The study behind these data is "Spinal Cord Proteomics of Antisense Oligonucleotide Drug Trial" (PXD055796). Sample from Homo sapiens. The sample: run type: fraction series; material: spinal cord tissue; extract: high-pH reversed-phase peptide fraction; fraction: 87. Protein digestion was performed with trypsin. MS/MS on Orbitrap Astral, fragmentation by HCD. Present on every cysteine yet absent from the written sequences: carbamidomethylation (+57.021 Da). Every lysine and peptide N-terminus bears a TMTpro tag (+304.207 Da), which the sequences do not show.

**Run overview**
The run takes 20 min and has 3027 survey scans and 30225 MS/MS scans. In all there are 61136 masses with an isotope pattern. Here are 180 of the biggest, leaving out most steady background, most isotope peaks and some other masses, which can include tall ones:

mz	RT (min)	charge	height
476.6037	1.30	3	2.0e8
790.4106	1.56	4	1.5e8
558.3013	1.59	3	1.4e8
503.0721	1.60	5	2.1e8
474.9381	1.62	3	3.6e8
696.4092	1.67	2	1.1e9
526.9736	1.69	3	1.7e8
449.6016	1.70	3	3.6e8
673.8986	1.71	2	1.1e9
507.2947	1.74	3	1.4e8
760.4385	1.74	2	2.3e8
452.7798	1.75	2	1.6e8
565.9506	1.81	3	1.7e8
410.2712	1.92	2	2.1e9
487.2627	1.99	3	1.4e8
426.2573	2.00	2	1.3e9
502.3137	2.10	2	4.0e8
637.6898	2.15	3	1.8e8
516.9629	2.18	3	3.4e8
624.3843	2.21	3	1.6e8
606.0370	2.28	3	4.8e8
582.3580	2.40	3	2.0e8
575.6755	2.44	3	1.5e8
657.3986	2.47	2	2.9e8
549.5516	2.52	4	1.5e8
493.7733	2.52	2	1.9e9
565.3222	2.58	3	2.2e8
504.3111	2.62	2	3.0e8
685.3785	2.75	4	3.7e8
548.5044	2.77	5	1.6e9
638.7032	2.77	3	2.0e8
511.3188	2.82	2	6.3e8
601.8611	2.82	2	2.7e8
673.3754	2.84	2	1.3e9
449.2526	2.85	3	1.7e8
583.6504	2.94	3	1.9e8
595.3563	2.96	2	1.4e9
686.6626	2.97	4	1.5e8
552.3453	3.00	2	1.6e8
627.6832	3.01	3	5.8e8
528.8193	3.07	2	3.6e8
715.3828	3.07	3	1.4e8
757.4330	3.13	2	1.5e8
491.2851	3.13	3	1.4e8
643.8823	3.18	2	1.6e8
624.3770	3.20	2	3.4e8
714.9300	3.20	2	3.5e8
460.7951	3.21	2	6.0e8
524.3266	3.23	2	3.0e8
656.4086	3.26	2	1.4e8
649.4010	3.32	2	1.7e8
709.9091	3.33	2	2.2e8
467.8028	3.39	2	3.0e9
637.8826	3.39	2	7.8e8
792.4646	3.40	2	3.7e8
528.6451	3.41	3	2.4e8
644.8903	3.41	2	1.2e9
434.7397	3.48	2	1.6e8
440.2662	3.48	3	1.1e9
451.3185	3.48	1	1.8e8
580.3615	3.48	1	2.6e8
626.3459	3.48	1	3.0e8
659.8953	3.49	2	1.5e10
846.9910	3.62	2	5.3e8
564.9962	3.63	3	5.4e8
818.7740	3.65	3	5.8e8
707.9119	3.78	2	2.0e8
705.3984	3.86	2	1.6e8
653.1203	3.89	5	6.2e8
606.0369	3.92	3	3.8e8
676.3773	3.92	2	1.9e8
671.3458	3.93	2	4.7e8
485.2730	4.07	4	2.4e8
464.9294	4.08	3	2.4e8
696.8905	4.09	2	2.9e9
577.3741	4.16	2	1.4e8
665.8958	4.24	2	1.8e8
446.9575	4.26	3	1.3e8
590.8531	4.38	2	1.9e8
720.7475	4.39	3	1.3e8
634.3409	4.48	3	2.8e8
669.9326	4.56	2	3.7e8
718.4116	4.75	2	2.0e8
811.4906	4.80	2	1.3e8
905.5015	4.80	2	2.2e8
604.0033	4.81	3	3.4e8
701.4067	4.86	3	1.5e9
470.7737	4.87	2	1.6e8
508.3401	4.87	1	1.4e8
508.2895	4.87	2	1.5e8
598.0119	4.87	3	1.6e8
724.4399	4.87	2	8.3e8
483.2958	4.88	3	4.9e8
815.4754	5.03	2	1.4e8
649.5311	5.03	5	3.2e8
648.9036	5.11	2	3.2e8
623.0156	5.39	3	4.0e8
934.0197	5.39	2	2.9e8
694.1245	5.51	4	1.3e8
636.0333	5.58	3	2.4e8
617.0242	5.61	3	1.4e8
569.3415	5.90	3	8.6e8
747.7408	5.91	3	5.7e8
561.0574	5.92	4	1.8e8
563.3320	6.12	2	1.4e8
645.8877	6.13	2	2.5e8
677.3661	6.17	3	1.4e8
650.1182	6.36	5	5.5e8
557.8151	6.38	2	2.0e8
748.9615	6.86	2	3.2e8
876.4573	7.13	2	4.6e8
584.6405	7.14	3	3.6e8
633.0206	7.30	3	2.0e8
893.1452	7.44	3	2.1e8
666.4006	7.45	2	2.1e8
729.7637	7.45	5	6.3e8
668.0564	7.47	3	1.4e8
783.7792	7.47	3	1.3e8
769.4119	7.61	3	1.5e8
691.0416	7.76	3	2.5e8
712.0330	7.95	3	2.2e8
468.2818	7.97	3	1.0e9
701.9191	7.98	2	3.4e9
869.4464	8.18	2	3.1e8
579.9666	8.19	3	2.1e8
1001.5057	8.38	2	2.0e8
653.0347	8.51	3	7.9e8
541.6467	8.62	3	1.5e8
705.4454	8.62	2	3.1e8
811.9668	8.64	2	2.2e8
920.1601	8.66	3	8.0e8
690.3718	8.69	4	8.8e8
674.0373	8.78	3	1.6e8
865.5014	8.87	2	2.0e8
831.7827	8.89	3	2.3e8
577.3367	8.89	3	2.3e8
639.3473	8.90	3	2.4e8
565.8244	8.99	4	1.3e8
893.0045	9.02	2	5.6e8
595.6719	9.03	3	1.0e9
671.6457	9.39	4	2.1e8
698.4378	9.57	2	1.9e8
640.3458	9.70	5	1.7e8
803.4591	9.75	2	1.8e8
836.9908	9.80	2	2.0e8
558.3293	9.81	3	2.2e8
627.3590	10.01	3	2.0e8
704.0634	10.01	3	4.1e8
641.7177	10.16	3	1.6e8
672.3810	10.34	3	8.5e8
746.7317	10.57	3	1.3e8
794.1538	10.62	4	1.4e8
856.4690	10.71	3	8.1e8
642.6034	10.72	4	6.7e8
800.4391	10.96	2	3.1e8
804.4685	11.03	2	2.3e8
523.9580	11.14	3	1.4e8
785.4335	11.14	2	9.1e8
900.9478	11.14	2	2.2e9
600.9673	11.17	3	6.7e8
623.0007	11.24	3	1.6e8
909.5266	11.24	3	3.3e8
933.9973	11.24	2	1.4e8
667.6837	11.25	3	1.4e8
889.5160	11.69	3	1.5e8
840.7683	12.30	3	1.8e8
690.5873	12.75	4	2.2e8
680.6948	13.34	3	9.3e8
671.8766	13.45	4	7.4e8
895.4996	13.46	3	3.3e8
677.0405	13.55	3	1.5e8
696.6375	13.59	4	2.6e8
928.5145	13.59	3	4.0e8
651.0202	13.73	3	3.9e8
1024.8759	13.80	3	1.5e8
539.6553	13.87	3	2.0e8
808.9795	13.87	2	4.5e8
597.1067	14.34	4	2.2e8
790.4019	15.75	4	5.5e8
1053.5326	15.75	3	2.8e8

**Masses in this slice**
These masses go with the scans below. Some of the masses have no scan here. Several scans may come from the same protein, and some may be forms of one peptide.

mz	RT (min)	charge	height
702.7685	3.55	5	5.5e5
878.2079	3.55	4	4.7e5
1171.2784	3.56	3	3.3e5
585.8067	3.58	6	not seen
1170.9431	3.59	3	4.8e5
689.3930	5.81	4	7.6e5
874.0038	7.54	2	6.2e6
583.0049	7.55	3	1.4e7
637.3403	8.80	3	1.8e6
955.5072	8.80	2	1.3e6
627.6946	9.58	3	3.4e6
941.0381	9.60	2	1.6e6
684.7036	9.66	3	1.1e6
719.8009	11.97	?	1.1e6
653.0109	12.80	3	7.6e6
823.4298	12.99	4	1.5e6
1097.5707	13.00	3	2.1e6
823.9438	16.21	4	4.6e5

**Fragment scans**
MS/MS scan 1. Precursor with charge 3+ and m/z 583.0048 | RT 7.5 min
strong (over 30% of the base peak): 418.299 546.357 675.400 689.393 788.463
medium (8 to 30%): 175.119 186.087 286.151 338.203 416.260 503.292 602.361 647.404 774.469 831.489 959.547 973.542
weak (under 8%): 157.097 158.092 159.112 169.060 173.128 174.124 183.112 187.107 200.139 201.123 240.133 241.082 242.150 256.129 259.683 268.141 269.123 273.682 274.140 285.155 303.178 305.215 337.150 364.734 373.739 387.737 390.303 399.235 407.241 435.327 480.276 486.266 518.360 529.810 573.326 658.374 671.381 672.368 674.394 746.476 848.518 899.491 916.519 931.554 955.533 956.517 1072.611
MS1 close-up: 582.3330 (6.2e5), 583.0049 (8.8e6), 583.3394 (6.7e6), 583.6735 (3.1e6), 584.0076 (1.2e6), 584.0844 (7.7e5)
Candidate peptides:
#1 LQEVGQVSVSLQR, firm, 99%
From: Integrin alpha-V (ITGAV, P06756)
Fragment annotation: 157.10 int VG; 158.09 y(1)-17; 159.11 int VS-28; 173.13 int SL-28; 175.12 y(1); 183.11 int SL-18; 186.09 int GQ; 187.11 int VS; 201.12 int SL; 242.15 int LQ; 256.13 int SVS-18; 274.14 int SVS; 285.16 int VGQ; 286.15 y(2)-17; 303.18 y(2); 305.22 intact tag; 390.30 a(1); 399.24 y(3)-17; 416.26 y(3); 418.30 b(1); 486.27 y(4)-17; 503.29 y(4); 518.36 a(2); 546.36 b(2); 602.36 y(5); 647.40 a(3); 658.37 b(3)-17; 671.38 y(6)-18; 672.37 y(6)-17; 675.40 b(3); 689.39 y(6); 746.48 a(4); 774.47 b(4); 788.46 y(7); 831.49 b(5); 899.49 y(8)-17; 916.52 y(8); 931.55 a(6); 955.53 y(9)-18; 956.52 y(9)-17; 959.55 b(6); 973.54 y(9); 1072.61 y(10)

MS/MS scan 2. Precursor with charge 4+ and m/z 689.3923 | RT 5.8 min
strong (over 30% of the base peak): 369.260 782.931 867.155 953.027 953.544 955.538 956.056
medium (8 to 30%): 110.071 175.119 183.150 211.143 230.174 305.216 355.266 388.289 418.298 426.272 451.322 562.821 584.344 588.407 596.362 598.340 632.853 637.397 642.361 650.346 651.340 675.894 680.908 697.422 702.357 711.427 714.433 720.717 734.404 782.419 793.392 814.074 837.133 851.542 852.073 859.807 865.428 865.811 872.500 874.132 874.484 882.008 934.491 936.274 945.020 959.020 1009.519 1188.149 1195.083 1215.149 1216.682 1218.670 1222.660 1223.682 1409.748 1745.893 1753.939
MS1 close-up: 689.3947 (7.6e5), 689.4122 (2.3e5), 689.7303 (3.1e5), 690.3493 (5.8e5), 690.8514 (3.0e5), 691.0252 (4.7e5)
Candidate peptides:
#1 KPIEDPANDTVDFPKR, good, 90%
From: Catenin delta-1 (CTNND1, O60716)
Fragment annotation: 175.12 y(1); 369.26 b(1)(2+); 426.27 y(4)(2+); 596.36 b(5)(2+); 632.85 y(8)-17(2+); 782.42 y(11)(2+); 851.54 y(4); 1009.52 y(15)(2+)

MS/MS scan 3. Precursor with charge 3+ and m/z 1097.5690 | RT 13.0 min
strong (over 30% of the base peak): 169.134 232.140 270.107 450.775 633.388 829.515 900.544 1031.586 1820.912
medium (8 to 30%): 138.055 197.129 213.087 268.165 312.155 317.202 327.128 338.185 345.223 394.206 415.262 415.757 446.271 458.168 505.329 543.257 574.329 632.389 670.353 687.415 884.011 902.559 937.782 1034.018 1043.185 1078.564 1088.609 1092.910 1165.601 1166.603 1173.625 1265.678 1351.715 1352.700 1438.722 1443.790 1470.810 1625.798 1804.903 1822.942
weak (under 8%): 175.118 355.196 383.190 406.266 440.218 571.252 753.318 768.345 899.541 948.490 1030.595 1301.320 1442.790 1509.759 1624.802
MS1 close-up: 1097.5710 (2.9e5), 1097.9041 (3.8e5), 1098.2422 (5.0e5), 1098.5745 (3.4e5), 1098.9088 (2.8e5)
Candidate peptides:
#1 TVQPVAMGPDGLPVDASSVSNNYIQTLGR, firm, 99%
From: Catenin delta-1 (CTNND1, O60716)
Fragment annotation: 169.13 int PV-28; 175.12 y(1); 197.13 int PV; 213.09 int PD; 232.14 y(2); 268.17 int PVA; 270.11 int GPD; 312.16 int PVD; 327.13 int GPDG; 345.22 y(3); 383.19 int PDGL; 406.27 b(1); 446.27 y(4); 505.33 b(2); 574.33 y(5); 633.39 b(3); 687.42 y(6); 829.52 b(5); 900.54 b(6); 1031.59 b(7); 1078.56 y(9); 1088.61 b(8); 1165.60 y(10); 1166.60 y(10) 13C; 1351.72 y(12); 1438.72 y(13); 1442.79 a(12); 1443.79 a(12) 13C; 1470.81 b(12); 1509.76 y(14); 1624.80 y(15); 1625.80 y(15) 13C; 1820.91 y(17)

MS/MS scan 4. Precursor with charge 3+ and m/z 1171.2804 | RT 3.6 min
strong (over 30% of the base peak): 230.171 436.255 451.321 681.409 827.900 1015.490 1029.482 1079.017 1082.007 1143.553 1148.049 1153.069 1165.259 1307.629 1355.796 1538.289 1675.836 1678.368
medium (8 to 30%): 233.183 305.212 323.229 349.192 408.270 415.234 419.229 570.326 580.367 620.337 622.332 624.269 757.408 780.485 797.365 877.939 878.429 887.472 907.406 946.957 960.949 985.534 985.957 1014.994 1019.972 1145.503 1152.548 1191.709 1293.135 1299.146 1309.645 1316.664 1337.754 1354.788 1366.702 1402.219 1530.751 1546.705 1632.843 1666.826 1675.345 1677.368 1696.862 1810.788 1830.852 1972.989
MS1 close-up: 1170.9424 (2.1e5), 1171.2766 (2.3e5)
Candidate peptides:
#1 MPSHQGAEQQQQQ(+0.98)HHVFISQVVTEK picked at isotope +1, tentative, 40%
#2 MPSHQ(+0.98)GAEQQQQQHHVFISQVVTEK picked at isotope +1, speculative, 30%
#3 MPSHQGAEQQ(+0.98)QQQHHVFISQVVTEK picked at isotope +1, speculative, 5%
#4 MPSHQGAEQ(+0.98)QQQQHHVFISQVVTEK picked at isotope +1, speculative, 5%
#5 another sequence or form, speculative, 20%
From: Protein transport protein Sec31A (SEC31A, O94979), if the peptide is right
Fragment annotation (best match): 436.26 b(1); 451.32 y(1); 580.37 y(2); 620.34 b(3); 681.41 y(3); 757.41 b(4); 780.49 y(4); 827.90 b(12)(2+); 960.95 b(14)(2+); 1029.48 b(15)(2+); 1079.02 b(16)(2+); 1143.55 b(17)-18(2+); 1152.55 b(17)(2+); 1165.26 parent-17(3+); 1307.63 b(20)-18(2+); 1337.75 y(9)-17; 1354.79 y(9); 1355.80 y(9) 13C; 1530.75 b(24)(2+); 1538.29 y(24)(2+)

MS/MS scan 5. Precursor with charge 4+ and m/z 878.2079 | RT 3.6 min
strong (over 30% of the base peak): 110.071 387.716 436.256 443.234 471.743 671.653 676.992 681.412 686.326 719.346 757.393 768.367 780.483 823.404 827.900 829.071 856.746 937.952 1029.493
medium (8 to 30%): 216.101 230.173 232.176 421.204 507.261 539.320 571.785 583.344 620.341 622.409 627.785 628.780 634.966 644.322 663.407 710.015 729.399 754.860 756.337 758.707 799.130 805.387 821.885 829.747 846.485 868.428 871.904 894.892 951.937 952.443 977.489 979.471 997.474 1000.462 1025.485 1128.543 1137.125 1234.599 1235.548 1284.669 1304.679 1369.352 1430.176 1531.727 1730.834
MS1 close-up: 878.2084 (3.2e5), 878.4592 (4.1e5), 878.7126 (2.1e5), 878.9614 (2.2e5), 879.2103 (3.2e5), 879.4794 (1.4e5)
Candidate peptides:
#1 MPSHQGAEQQQQQHHVFISQVVTEK, firm, 99%
From: Protein transport protein Sec31A (SEC31A, O94979)
Fragment annotation: 110.07 imm H; 436.26 b(1); 443.23 b(5)(2+); 471.74 b(6)(2+); 507.26 b(7)(2+); 539.32 y(7)-17(2+); 571.79 b(8)(2+); 620.34 b(3); 663.41 y(3)-18; 681.41 y(3); 686.33 b(15)(3+); 719.35 b(16)(3+); 729.40 a(4); 754.86 b(11)-18(2+); 757.39 b(4); 768.37 b(17)(3+); 780.48 y(4); 827.90 b(12)(2+); 868.43 b(5)-17; 951.94 b(14)-17(2+); 952.44 b(14)-17(2+) 13C; 977.49 b(23)(3+); 1284.67 y(19)(2+); 1304.68 y(20)-17(2+)

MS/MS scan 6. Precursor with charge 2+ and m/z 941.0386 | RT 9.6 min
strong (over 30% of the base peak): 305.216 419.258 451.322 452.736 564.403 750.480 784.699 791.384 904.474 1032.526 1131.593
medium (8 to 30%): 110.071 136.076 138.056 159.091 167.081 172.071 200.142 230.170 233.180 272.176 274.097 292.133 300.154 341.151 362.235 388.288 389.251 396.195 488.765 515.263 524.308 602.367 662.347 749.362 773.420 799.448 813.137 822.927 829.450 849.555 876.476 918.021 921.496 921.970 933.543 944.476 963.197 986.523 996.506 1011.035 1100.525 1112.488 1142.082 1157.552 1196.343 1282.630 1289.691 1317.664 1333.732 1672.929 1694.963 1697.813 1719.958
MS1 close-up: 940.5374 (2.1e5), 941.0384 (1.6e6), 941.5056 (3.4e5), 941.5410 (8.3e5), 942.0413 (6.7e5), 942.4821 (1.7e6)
Candidate peptides:
#1 GGEGGELQVWIK, firm, 99%
From: Synaptotagmin-like protein 4 (SYTL4, Q96C24)
Fragment annotation: 159.09 imm W; 300.15 int GEL; 305.22 intact tag; 362.24 b(1); 419.26 b(2); 451.32 y(1); 564.40 y(2); 662.35 b(5); 750.48 y(3); 791.38 b(6); 849.56 y(4); 876.48 a(7); 904.47 b(7); 1032.53 b(8); 1131.59 b(9); 1317.66 b(10)

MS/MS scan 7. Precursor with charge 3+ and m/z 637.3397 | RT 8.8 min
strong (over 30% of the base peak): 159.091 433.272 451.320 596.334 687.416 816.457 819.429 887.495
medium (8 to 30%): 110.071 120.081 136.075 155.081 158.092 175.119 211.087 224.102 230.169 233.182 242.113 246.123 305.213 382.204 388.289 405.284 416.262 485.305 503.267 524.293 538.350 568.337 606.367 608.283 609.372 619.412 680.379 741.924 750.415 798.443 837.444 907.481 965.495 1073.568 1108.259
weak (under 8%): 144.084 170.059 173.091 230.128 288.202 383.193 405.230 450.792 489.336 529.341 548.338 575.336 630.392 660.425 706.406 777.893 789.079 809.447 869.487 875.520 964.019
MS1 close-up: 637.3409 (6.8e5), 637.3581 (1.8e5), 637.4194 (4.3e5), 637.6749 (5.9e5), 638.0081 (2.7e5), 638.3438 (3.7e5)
Candidate peptides:
#1 QYPGSWAEGTLQLR, firm, 99%
From: Synaptotagmin-like protein 4 (SYTL4, Q96C24)
Fragment annotation: 136.08 imm Y; 155.08 int PG; 158.09 y(1)-17; 159.09 imm W; 175.12 y(1); 224.10 int PGS-18; 242.11 int PGS; 288.20 y(2); 305.21 intact tag; 405.28 a(1); 416.26 y(3); 433.27 b(1); 529.34 y(4); 568.34 a(2); 596.33 b(2); 630.39 y(5); 687.42 y(6); 750.42 b(4); 798.44 y(7)-18; 809.45 a(5); 816.46 y(7); 819.43 b(5)-18; 837.44 b(5); 869.49 y(8)-18; 887.50 y(8); 1073.57 y(9)

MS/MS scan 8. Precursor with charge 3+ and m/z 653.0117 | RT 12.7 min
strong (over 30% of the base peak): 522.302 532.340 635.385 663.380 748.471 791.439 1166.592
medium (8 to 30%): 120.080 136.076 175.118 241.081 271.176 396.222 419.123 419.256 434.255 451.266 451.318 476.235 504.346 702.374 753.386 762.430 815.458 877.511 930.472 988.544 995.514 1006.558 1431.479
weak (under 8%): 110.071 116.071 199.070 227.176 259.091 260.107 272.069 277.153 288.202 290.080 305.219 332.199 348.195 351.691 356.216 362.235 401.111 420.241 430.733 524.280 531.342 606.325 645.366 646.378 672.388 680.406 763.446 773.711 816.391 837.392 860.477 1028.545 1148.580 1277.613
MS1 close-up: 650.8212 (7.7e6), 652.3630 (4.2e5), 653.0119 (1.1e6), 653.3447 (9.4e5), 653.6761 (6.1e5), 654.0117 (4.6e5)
Candidate peptides:
#1 GGLMQCEELIAYLR, firm, 99%
From: Integrin alpha-V (ITGAV, P06756)
Fragment annotation: 136.08 imm Y; 175.12 y(1); 227.18 int LI; 241.08 int EE-18; 259.09 int EE; 260.11 int MQ; 271.18 y(2)-17; 272.07 int CE-18; 277.15 int YL; 288.20 y(2); 290.08 int CE; 356.22 int ELI; 362.24 b(1); 401.11 int CEE-18; 419.12 int CEE; 419.26 b(2); 451.27 y(3); 504.35 a(3); 522.30 y(4); 532.34 b(3); 635.39 y(5); 645.37 b(4)-18; 663.38 b(4); 748.47 y(6); 763.45 a(5); 791.44 b(5); 877.51 y(7); 988.54 y(8)-18; 1006.56 y(8); 1148.58 y(9)-18; 1166.59 y(9); 1277.61 y(10)-17

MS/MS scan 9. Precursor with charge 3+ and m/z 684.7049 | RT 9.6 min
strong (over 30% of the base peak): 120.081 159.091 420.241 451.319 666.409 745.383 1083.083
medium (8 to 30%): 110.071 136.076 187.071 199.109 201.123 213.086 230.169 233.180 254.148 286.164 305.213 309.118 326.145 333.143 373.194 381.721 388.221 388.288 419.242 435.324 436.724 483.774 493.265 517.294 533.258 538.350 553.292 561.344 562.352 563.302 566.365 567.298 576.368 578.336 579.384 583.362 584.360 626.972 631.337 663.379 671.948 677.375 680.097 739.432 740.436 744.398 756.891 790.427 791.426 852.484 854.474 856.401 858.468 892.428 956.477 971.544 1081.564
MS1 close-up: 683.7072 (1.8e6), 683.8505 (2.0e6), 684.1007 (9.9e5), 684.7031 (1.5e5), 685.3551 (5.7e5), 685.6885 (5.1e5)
Candidate peptides:
#1 DPNNLLNDWSQK, firm, 99%
From: 26S proteasome non-ATPase regulatory subunit 12 (PSMD12, O00232)
Fragment annotation: 159.09 imm W; 305.21 intact tag; 326.15 int PNN; 420.24 b(1); 451.32 y(1); 517.29 b(2); 562.35 y(2)-17; 579.38 y(2); 631.34 b(3); 666.41 y(3); 745.38 b(4); 852.48 y(4); 858.47 b(5); 971.54 b(6); 1081.56 y(6)

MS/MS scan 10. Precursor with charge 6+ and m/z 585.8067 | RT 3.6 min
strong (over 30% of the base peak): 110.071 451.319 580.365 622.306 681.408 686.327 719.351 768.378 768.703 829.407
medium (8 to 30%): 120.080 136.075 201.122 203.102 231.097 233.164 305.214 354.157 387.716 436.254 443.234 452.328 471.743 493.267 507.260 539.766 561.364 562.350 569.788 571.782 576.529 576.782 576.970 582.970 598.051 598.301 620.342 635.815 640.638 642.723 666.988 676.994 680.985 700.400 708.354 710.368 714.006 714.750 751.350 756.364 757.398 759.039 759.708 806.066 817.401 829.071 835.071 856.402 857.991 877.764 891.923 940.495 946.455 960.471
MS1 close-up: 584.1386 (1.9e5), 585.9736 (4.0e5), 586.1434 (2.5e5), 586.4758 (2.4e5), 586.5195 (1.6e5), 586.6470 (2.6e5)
Same neutral mass as scan 5, at another charge and at about the same time. Recurring here: that scan's b(5)(2+), b(6)(2+), b(7)(2+), b(8)(2+), b(15)(3+), b(16)(3+), b(17)(3+) and y(3).
Candidate peptides:
#1 MPSHQGAEQQQQQHHVFISQVVTEK, firm, 99%
From: Protein transport protein Sec31A (SEC31A, O94979)
Fragment annotation: 110.07 imm H; 120.08 imm F; 201.12 int IS; 203.10 int TE-28; 231.10 int TE; 305.21 intact tag; 436.25 b(1); 443.23 b(5)(2+); 451.32 y(1); 471.74 b(6)(2+); 507.26 b(7)(2+); 562.35 y(2)-18; 571.78 b(8)(2+); 580.37 y(2); 582.97 parent-17(6+); 620.34 b(3); 635.82 b(9)(2+); 640.64 b(14)(3+); 681.41 y(3); 686.33 b(15)(3+); 719.35 b(16)(3+); 757.40 b(4); 768.38 b(17)(3+); 806.07 b(18)(3+); 835.07 b(19)(3+); 877.76 b(20)(3+); 891.92 b(13)(2+); 960.47 b(14)(2+)

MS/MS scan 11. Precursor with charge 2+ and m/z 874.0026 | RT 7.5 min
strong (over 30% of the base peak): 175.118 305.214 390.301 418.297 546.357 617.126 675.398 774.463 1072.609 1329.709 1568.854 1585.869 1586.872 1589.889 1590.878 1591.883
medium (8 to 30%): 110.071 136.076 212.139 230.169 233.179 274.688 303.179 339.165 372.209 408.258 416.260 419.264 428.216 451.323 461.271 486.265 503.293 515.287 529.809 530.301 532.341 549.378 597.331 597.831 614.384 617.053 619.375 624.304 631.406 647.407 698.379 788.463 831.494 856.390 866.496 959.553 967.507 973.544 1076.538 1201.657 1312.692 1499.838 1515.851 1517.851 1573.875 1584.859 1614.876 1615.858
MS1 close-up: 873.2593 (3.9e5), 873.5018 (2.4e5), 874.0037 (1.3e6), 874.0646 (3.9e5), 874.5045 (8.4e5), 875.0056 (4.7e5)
The same neutral mass as scan 1, in a different charge state and at about the same time. Shared peaks include scan 1's b(6), y(1), y(2), y(3), y(4), y(7), y(9) and y(10).
Candidate peptides:
#1 LQEVGQVSVSLQR, firm, 99%
From: Integrin alpha-V (ITGAV, P06756)
Fragment annotation: 175.12 y(1); 303.18 y(2); 305.21 intact tag; 390.30 a(1); 416.26 y(3); 418.30 b(1); 486.27 y(4)-17; 503.29 y(4); 546.36 b(2); 647.41 a(3); 675.40 b(3); 774.46 b(4); 788.46 y(7); 831.49 b(5); 959.55 b(6); 973.54 y(9); 1072.61 y(10); 1201.66 y(11); 1312.69 y(12)-17; 1329.71 y(12)

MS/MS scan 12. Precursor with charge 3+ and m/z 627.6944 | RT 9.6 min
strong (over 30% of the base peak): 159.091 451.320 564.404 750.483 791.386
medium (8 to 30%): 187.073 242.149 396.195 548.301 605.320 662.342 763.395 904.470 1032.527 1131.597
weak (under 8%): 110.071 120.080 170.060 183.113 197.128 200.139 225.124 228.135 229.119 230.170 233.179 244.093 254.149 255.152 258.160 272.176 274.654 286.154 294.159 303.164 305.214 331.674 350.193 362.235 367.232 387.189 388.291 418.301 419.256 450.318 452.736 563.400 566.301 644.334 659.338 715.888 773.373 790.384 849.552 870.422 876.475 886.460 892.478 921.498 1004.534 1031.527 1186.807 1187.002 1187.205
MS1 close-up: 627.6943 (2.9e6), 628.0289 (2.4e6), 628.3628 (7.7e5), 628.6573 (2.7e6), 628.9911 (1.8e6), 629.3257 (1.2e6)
Same neutral mass as scan 6, at another charge and at about the same time. Shared peaks include that scan's b(6), b(7), b(8), b(9), y(1), y(2), y(3) and y(4).
Candidate peptides:
#1 GGEGGELQVWIK, firm, 99%
From: Synaptotagmin-like protein 4 (SYTL4, Q96C24)
Fragment annotation: 159.09 imm W; 187.07 int GE; 200.14 int QV-28; 228.14 int QV; 242.15 int LQ; 244.09 int GEG; 258.16 int VW-28; 286.15 int VW; 305.21 intact tag; 362.24 b(1); 367.23 y(3)-17(2+); 419.26 b(2); 451.32 y(1); 548.30 b(3); 564.40 y(2); 605.32 b(4); 644.33 b(5)-18; 662.34 b(5); 750.48 y(3); 763.40 a(6); 773.37 b(6)-18; 791.39 b(6); 849.55 y(4); 876.48 a(7); 886.46 b(7)-18; 904.47 b(7); 1004.53 a(8); 1032.53 b(8); 1131.60 b(9)

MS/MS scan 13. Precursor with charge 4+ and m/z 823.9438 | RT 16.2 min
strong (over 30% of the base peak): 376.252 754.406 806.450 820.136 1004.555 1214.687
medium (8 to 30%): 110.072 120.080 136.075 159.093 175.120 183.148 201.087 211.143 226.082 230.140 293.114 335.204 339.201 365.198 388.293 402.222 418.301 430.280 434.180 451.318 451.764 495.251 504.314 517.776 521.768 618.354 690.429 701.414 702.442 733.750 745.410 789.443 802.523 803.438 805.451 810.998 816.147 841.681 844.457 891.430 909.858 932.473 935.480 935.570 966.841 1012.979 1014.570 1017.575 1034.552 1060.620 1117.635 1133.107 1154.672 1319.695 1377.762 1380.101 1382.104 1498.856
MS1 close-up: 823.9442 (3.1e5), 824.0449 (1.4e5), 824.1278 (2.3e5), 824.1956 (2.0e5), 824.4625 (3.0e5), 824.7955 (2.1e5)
Candidate peptides:
#1 AQNQGEGAYEAELIVSIPLQADFIGVVR picked at isotope +1, good, 90%
From: Integrin alpha-V (ITGAV, P06756)
Fragment annotation: 120.08 imm F; 136.08 imm Y; 175.12 y(1); 339.20 int PLQ; 376.25 b(1); 430.28 y(4); 504.31 b(2); 618.35 b(3); 690.43 y(6); 803.44 b(5); 805.45 y(7); 806.45 y(7) 13C; 932.47 b(6); 1004.56 y(9); 1117.64 y(10); 1214.69 y(11)

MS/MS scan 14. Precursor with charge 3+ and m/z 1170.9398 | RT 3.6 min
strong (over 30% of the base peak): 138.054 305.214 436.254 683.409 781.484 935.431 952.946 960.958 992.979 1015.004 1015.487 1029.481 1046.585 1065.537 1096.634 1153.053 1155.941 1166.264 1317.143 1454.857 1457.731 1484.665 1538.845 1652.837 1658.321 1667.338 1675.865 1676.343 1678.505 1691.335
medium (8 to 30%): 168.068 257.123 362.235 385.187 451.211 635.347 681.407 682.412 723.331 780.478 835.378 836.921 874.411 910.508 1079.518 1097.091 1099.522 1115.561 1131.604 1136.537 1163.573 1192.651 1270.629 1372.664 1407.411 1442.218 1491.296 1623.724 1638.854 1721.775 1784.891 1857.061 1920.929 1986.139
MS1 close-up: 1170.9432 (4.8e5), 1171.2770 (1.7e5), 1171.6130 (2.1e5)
Candidate peptides:
#1 MPSHQGAEQQQQ(+0.98)QHHVFISQVVTEK, speculative, 15%
#2 MPSHQGAEQQQQQ(+0.98)HHVFISQVVTEK, speculative, 15%
#3 MPSHQGAEQQQ(+0.98)QQHHVFISQVVTEK, speculative, 15%
#4 MPSHQGAEQQ(+0.98)QQQHHVFISQVVTEK, speculative, 10%
#5 another sequence or form, tentative, 45%
From: Protein transport protein Sec31A (SEC31A, O94979), if the peptide is right
Fragment annotation (best match): 305.21 intact tag; 436.25 b(1); 681.41 y(3); 780.48 y(4); 960.96 b(14)(2+); 1029.48 b(15)(2+); 1270.63 b(9); 1457.73 b(23)-17(2+); 1920.93 b(14)

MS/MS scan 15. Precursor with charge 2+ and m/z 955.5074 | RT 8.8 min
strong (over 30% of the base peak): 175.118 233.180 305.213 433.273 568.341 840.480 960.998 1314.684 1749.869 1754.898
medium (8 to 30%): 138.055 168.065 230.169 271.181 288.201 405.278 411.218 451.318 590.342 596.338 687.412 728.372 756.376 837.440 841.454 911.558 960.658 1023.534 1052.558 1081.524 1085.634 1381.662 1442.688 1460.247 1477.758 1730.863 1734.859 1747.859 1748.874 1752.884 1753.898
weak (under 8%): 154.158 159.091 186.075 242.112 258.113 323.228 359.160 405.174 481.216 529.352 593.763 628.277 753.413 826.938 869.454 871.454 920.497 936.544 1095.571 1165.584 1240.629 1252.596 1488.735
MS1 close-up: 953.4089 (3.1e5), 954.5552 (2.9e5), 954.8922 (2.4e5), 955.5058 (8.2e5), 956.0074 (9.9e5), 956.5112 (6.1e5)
Same neutral mass as scan 7, at another charge and at about the same time. The peaks in common include scan 7's b(1), b(2), b(5), y(1), y(2), y(4) and y(6).
Candidate peptides:
#1 QYPGSWAEGTLQLR, firm, 99%
From: Synaptotagmin-like protein 4 (SYTL4, Q96C24)
Fragment annotation: 159.09 imm W; 175.12 y(1); 242.11 int PGS; 271.18 y(2)-17; 288.20 y(2); 305.21 intact tag; 359.16 int AEGT; 405.17 int YPGS; 405.28 a(1); 433.27 b(1); 529.35 y(4); 568.34 a(2); 596.34 b(2); 628.28 int PGSWAE; 687.41 y(6); 837.44 b(5); 1023.53 b(6); 1314.68 y(12); 1381.66 b(10); 1477.76 y(13)

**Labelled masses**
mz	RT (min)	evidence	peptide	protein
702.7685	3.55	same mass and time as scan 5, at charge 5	MPSHQGAEQQQQQHHVFISQVVTEK	SEC31A
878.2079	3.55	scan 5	MPSHQGAEQQQQQHHVFISQVVTEK	SEC31A
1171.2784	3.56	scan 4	MPSHQGAEQQQQQ(+0.98)HHVFISQVVTEK picked at isotope +1 (only a guess)	SEC31A, if the peptide is right
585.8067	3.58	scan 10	MPSHQGAEQQQQQHHVFISQVVTEK	SEC31A
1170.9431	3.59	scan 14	MPSHQGAEQQQQ(+0.98)QHHVFISQVVTEK (only a guess)	SEC31A, if the peptide is right
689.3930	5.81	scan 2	KPIEDPANDTVDFPKR	CTNND1
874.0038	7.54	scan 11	LQEVGQVSVSLQR	ITGAV
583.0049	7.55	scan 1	LQEVGQVSVSLQR	ITGAV
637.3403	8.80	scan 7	QYPGSWAEGTLQLR	SYTL4
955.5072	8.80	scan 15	QYPGSWAEGTLQLR	SYTL4
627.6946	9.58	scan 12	GGEGGELQVWIK	SYTL4
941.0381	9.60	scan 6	GGEGGELQVWIK	SYTL4
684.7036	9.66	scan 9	DPNNLLNDWSQK	PSMD12
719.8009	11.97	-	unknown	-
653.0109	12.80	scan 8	GGLMQCEELIAYLR	ITGAV
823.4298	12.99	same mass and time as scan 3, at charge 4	TVQPVAMGPDGLPVDASSVSNNYIQTLGR	CTNND1
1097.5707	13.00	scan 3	TVQPVAMGPDGLPVDASSVSNNYIQTLGR	CTNND1
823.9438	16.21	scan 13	AQNQGEGAYEAELIVSIPLQADFIGVVR picked at isotope +1	ITGAV

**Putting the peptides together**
- Scans 1, 8, 11 and 13: 3 peptides of Integrin alpha-V (ITGAV, P06756). These scans cover residues 339-351, 560-573 and 661-688 of its 1048 residues.
- Scans 2 and 3: 2 peptides of Catenin delta-1 (CTNND1, O60716). These scans cover residues 152-180 and 634-649 of its 968 residues.
- Scans 6, 7, 12 and 15: 2 peptides of Synaptotagmin-like protein 4 (SYTL4, Q96C24). These scans cover residues 522-533 and 648-661 of its 671 residues.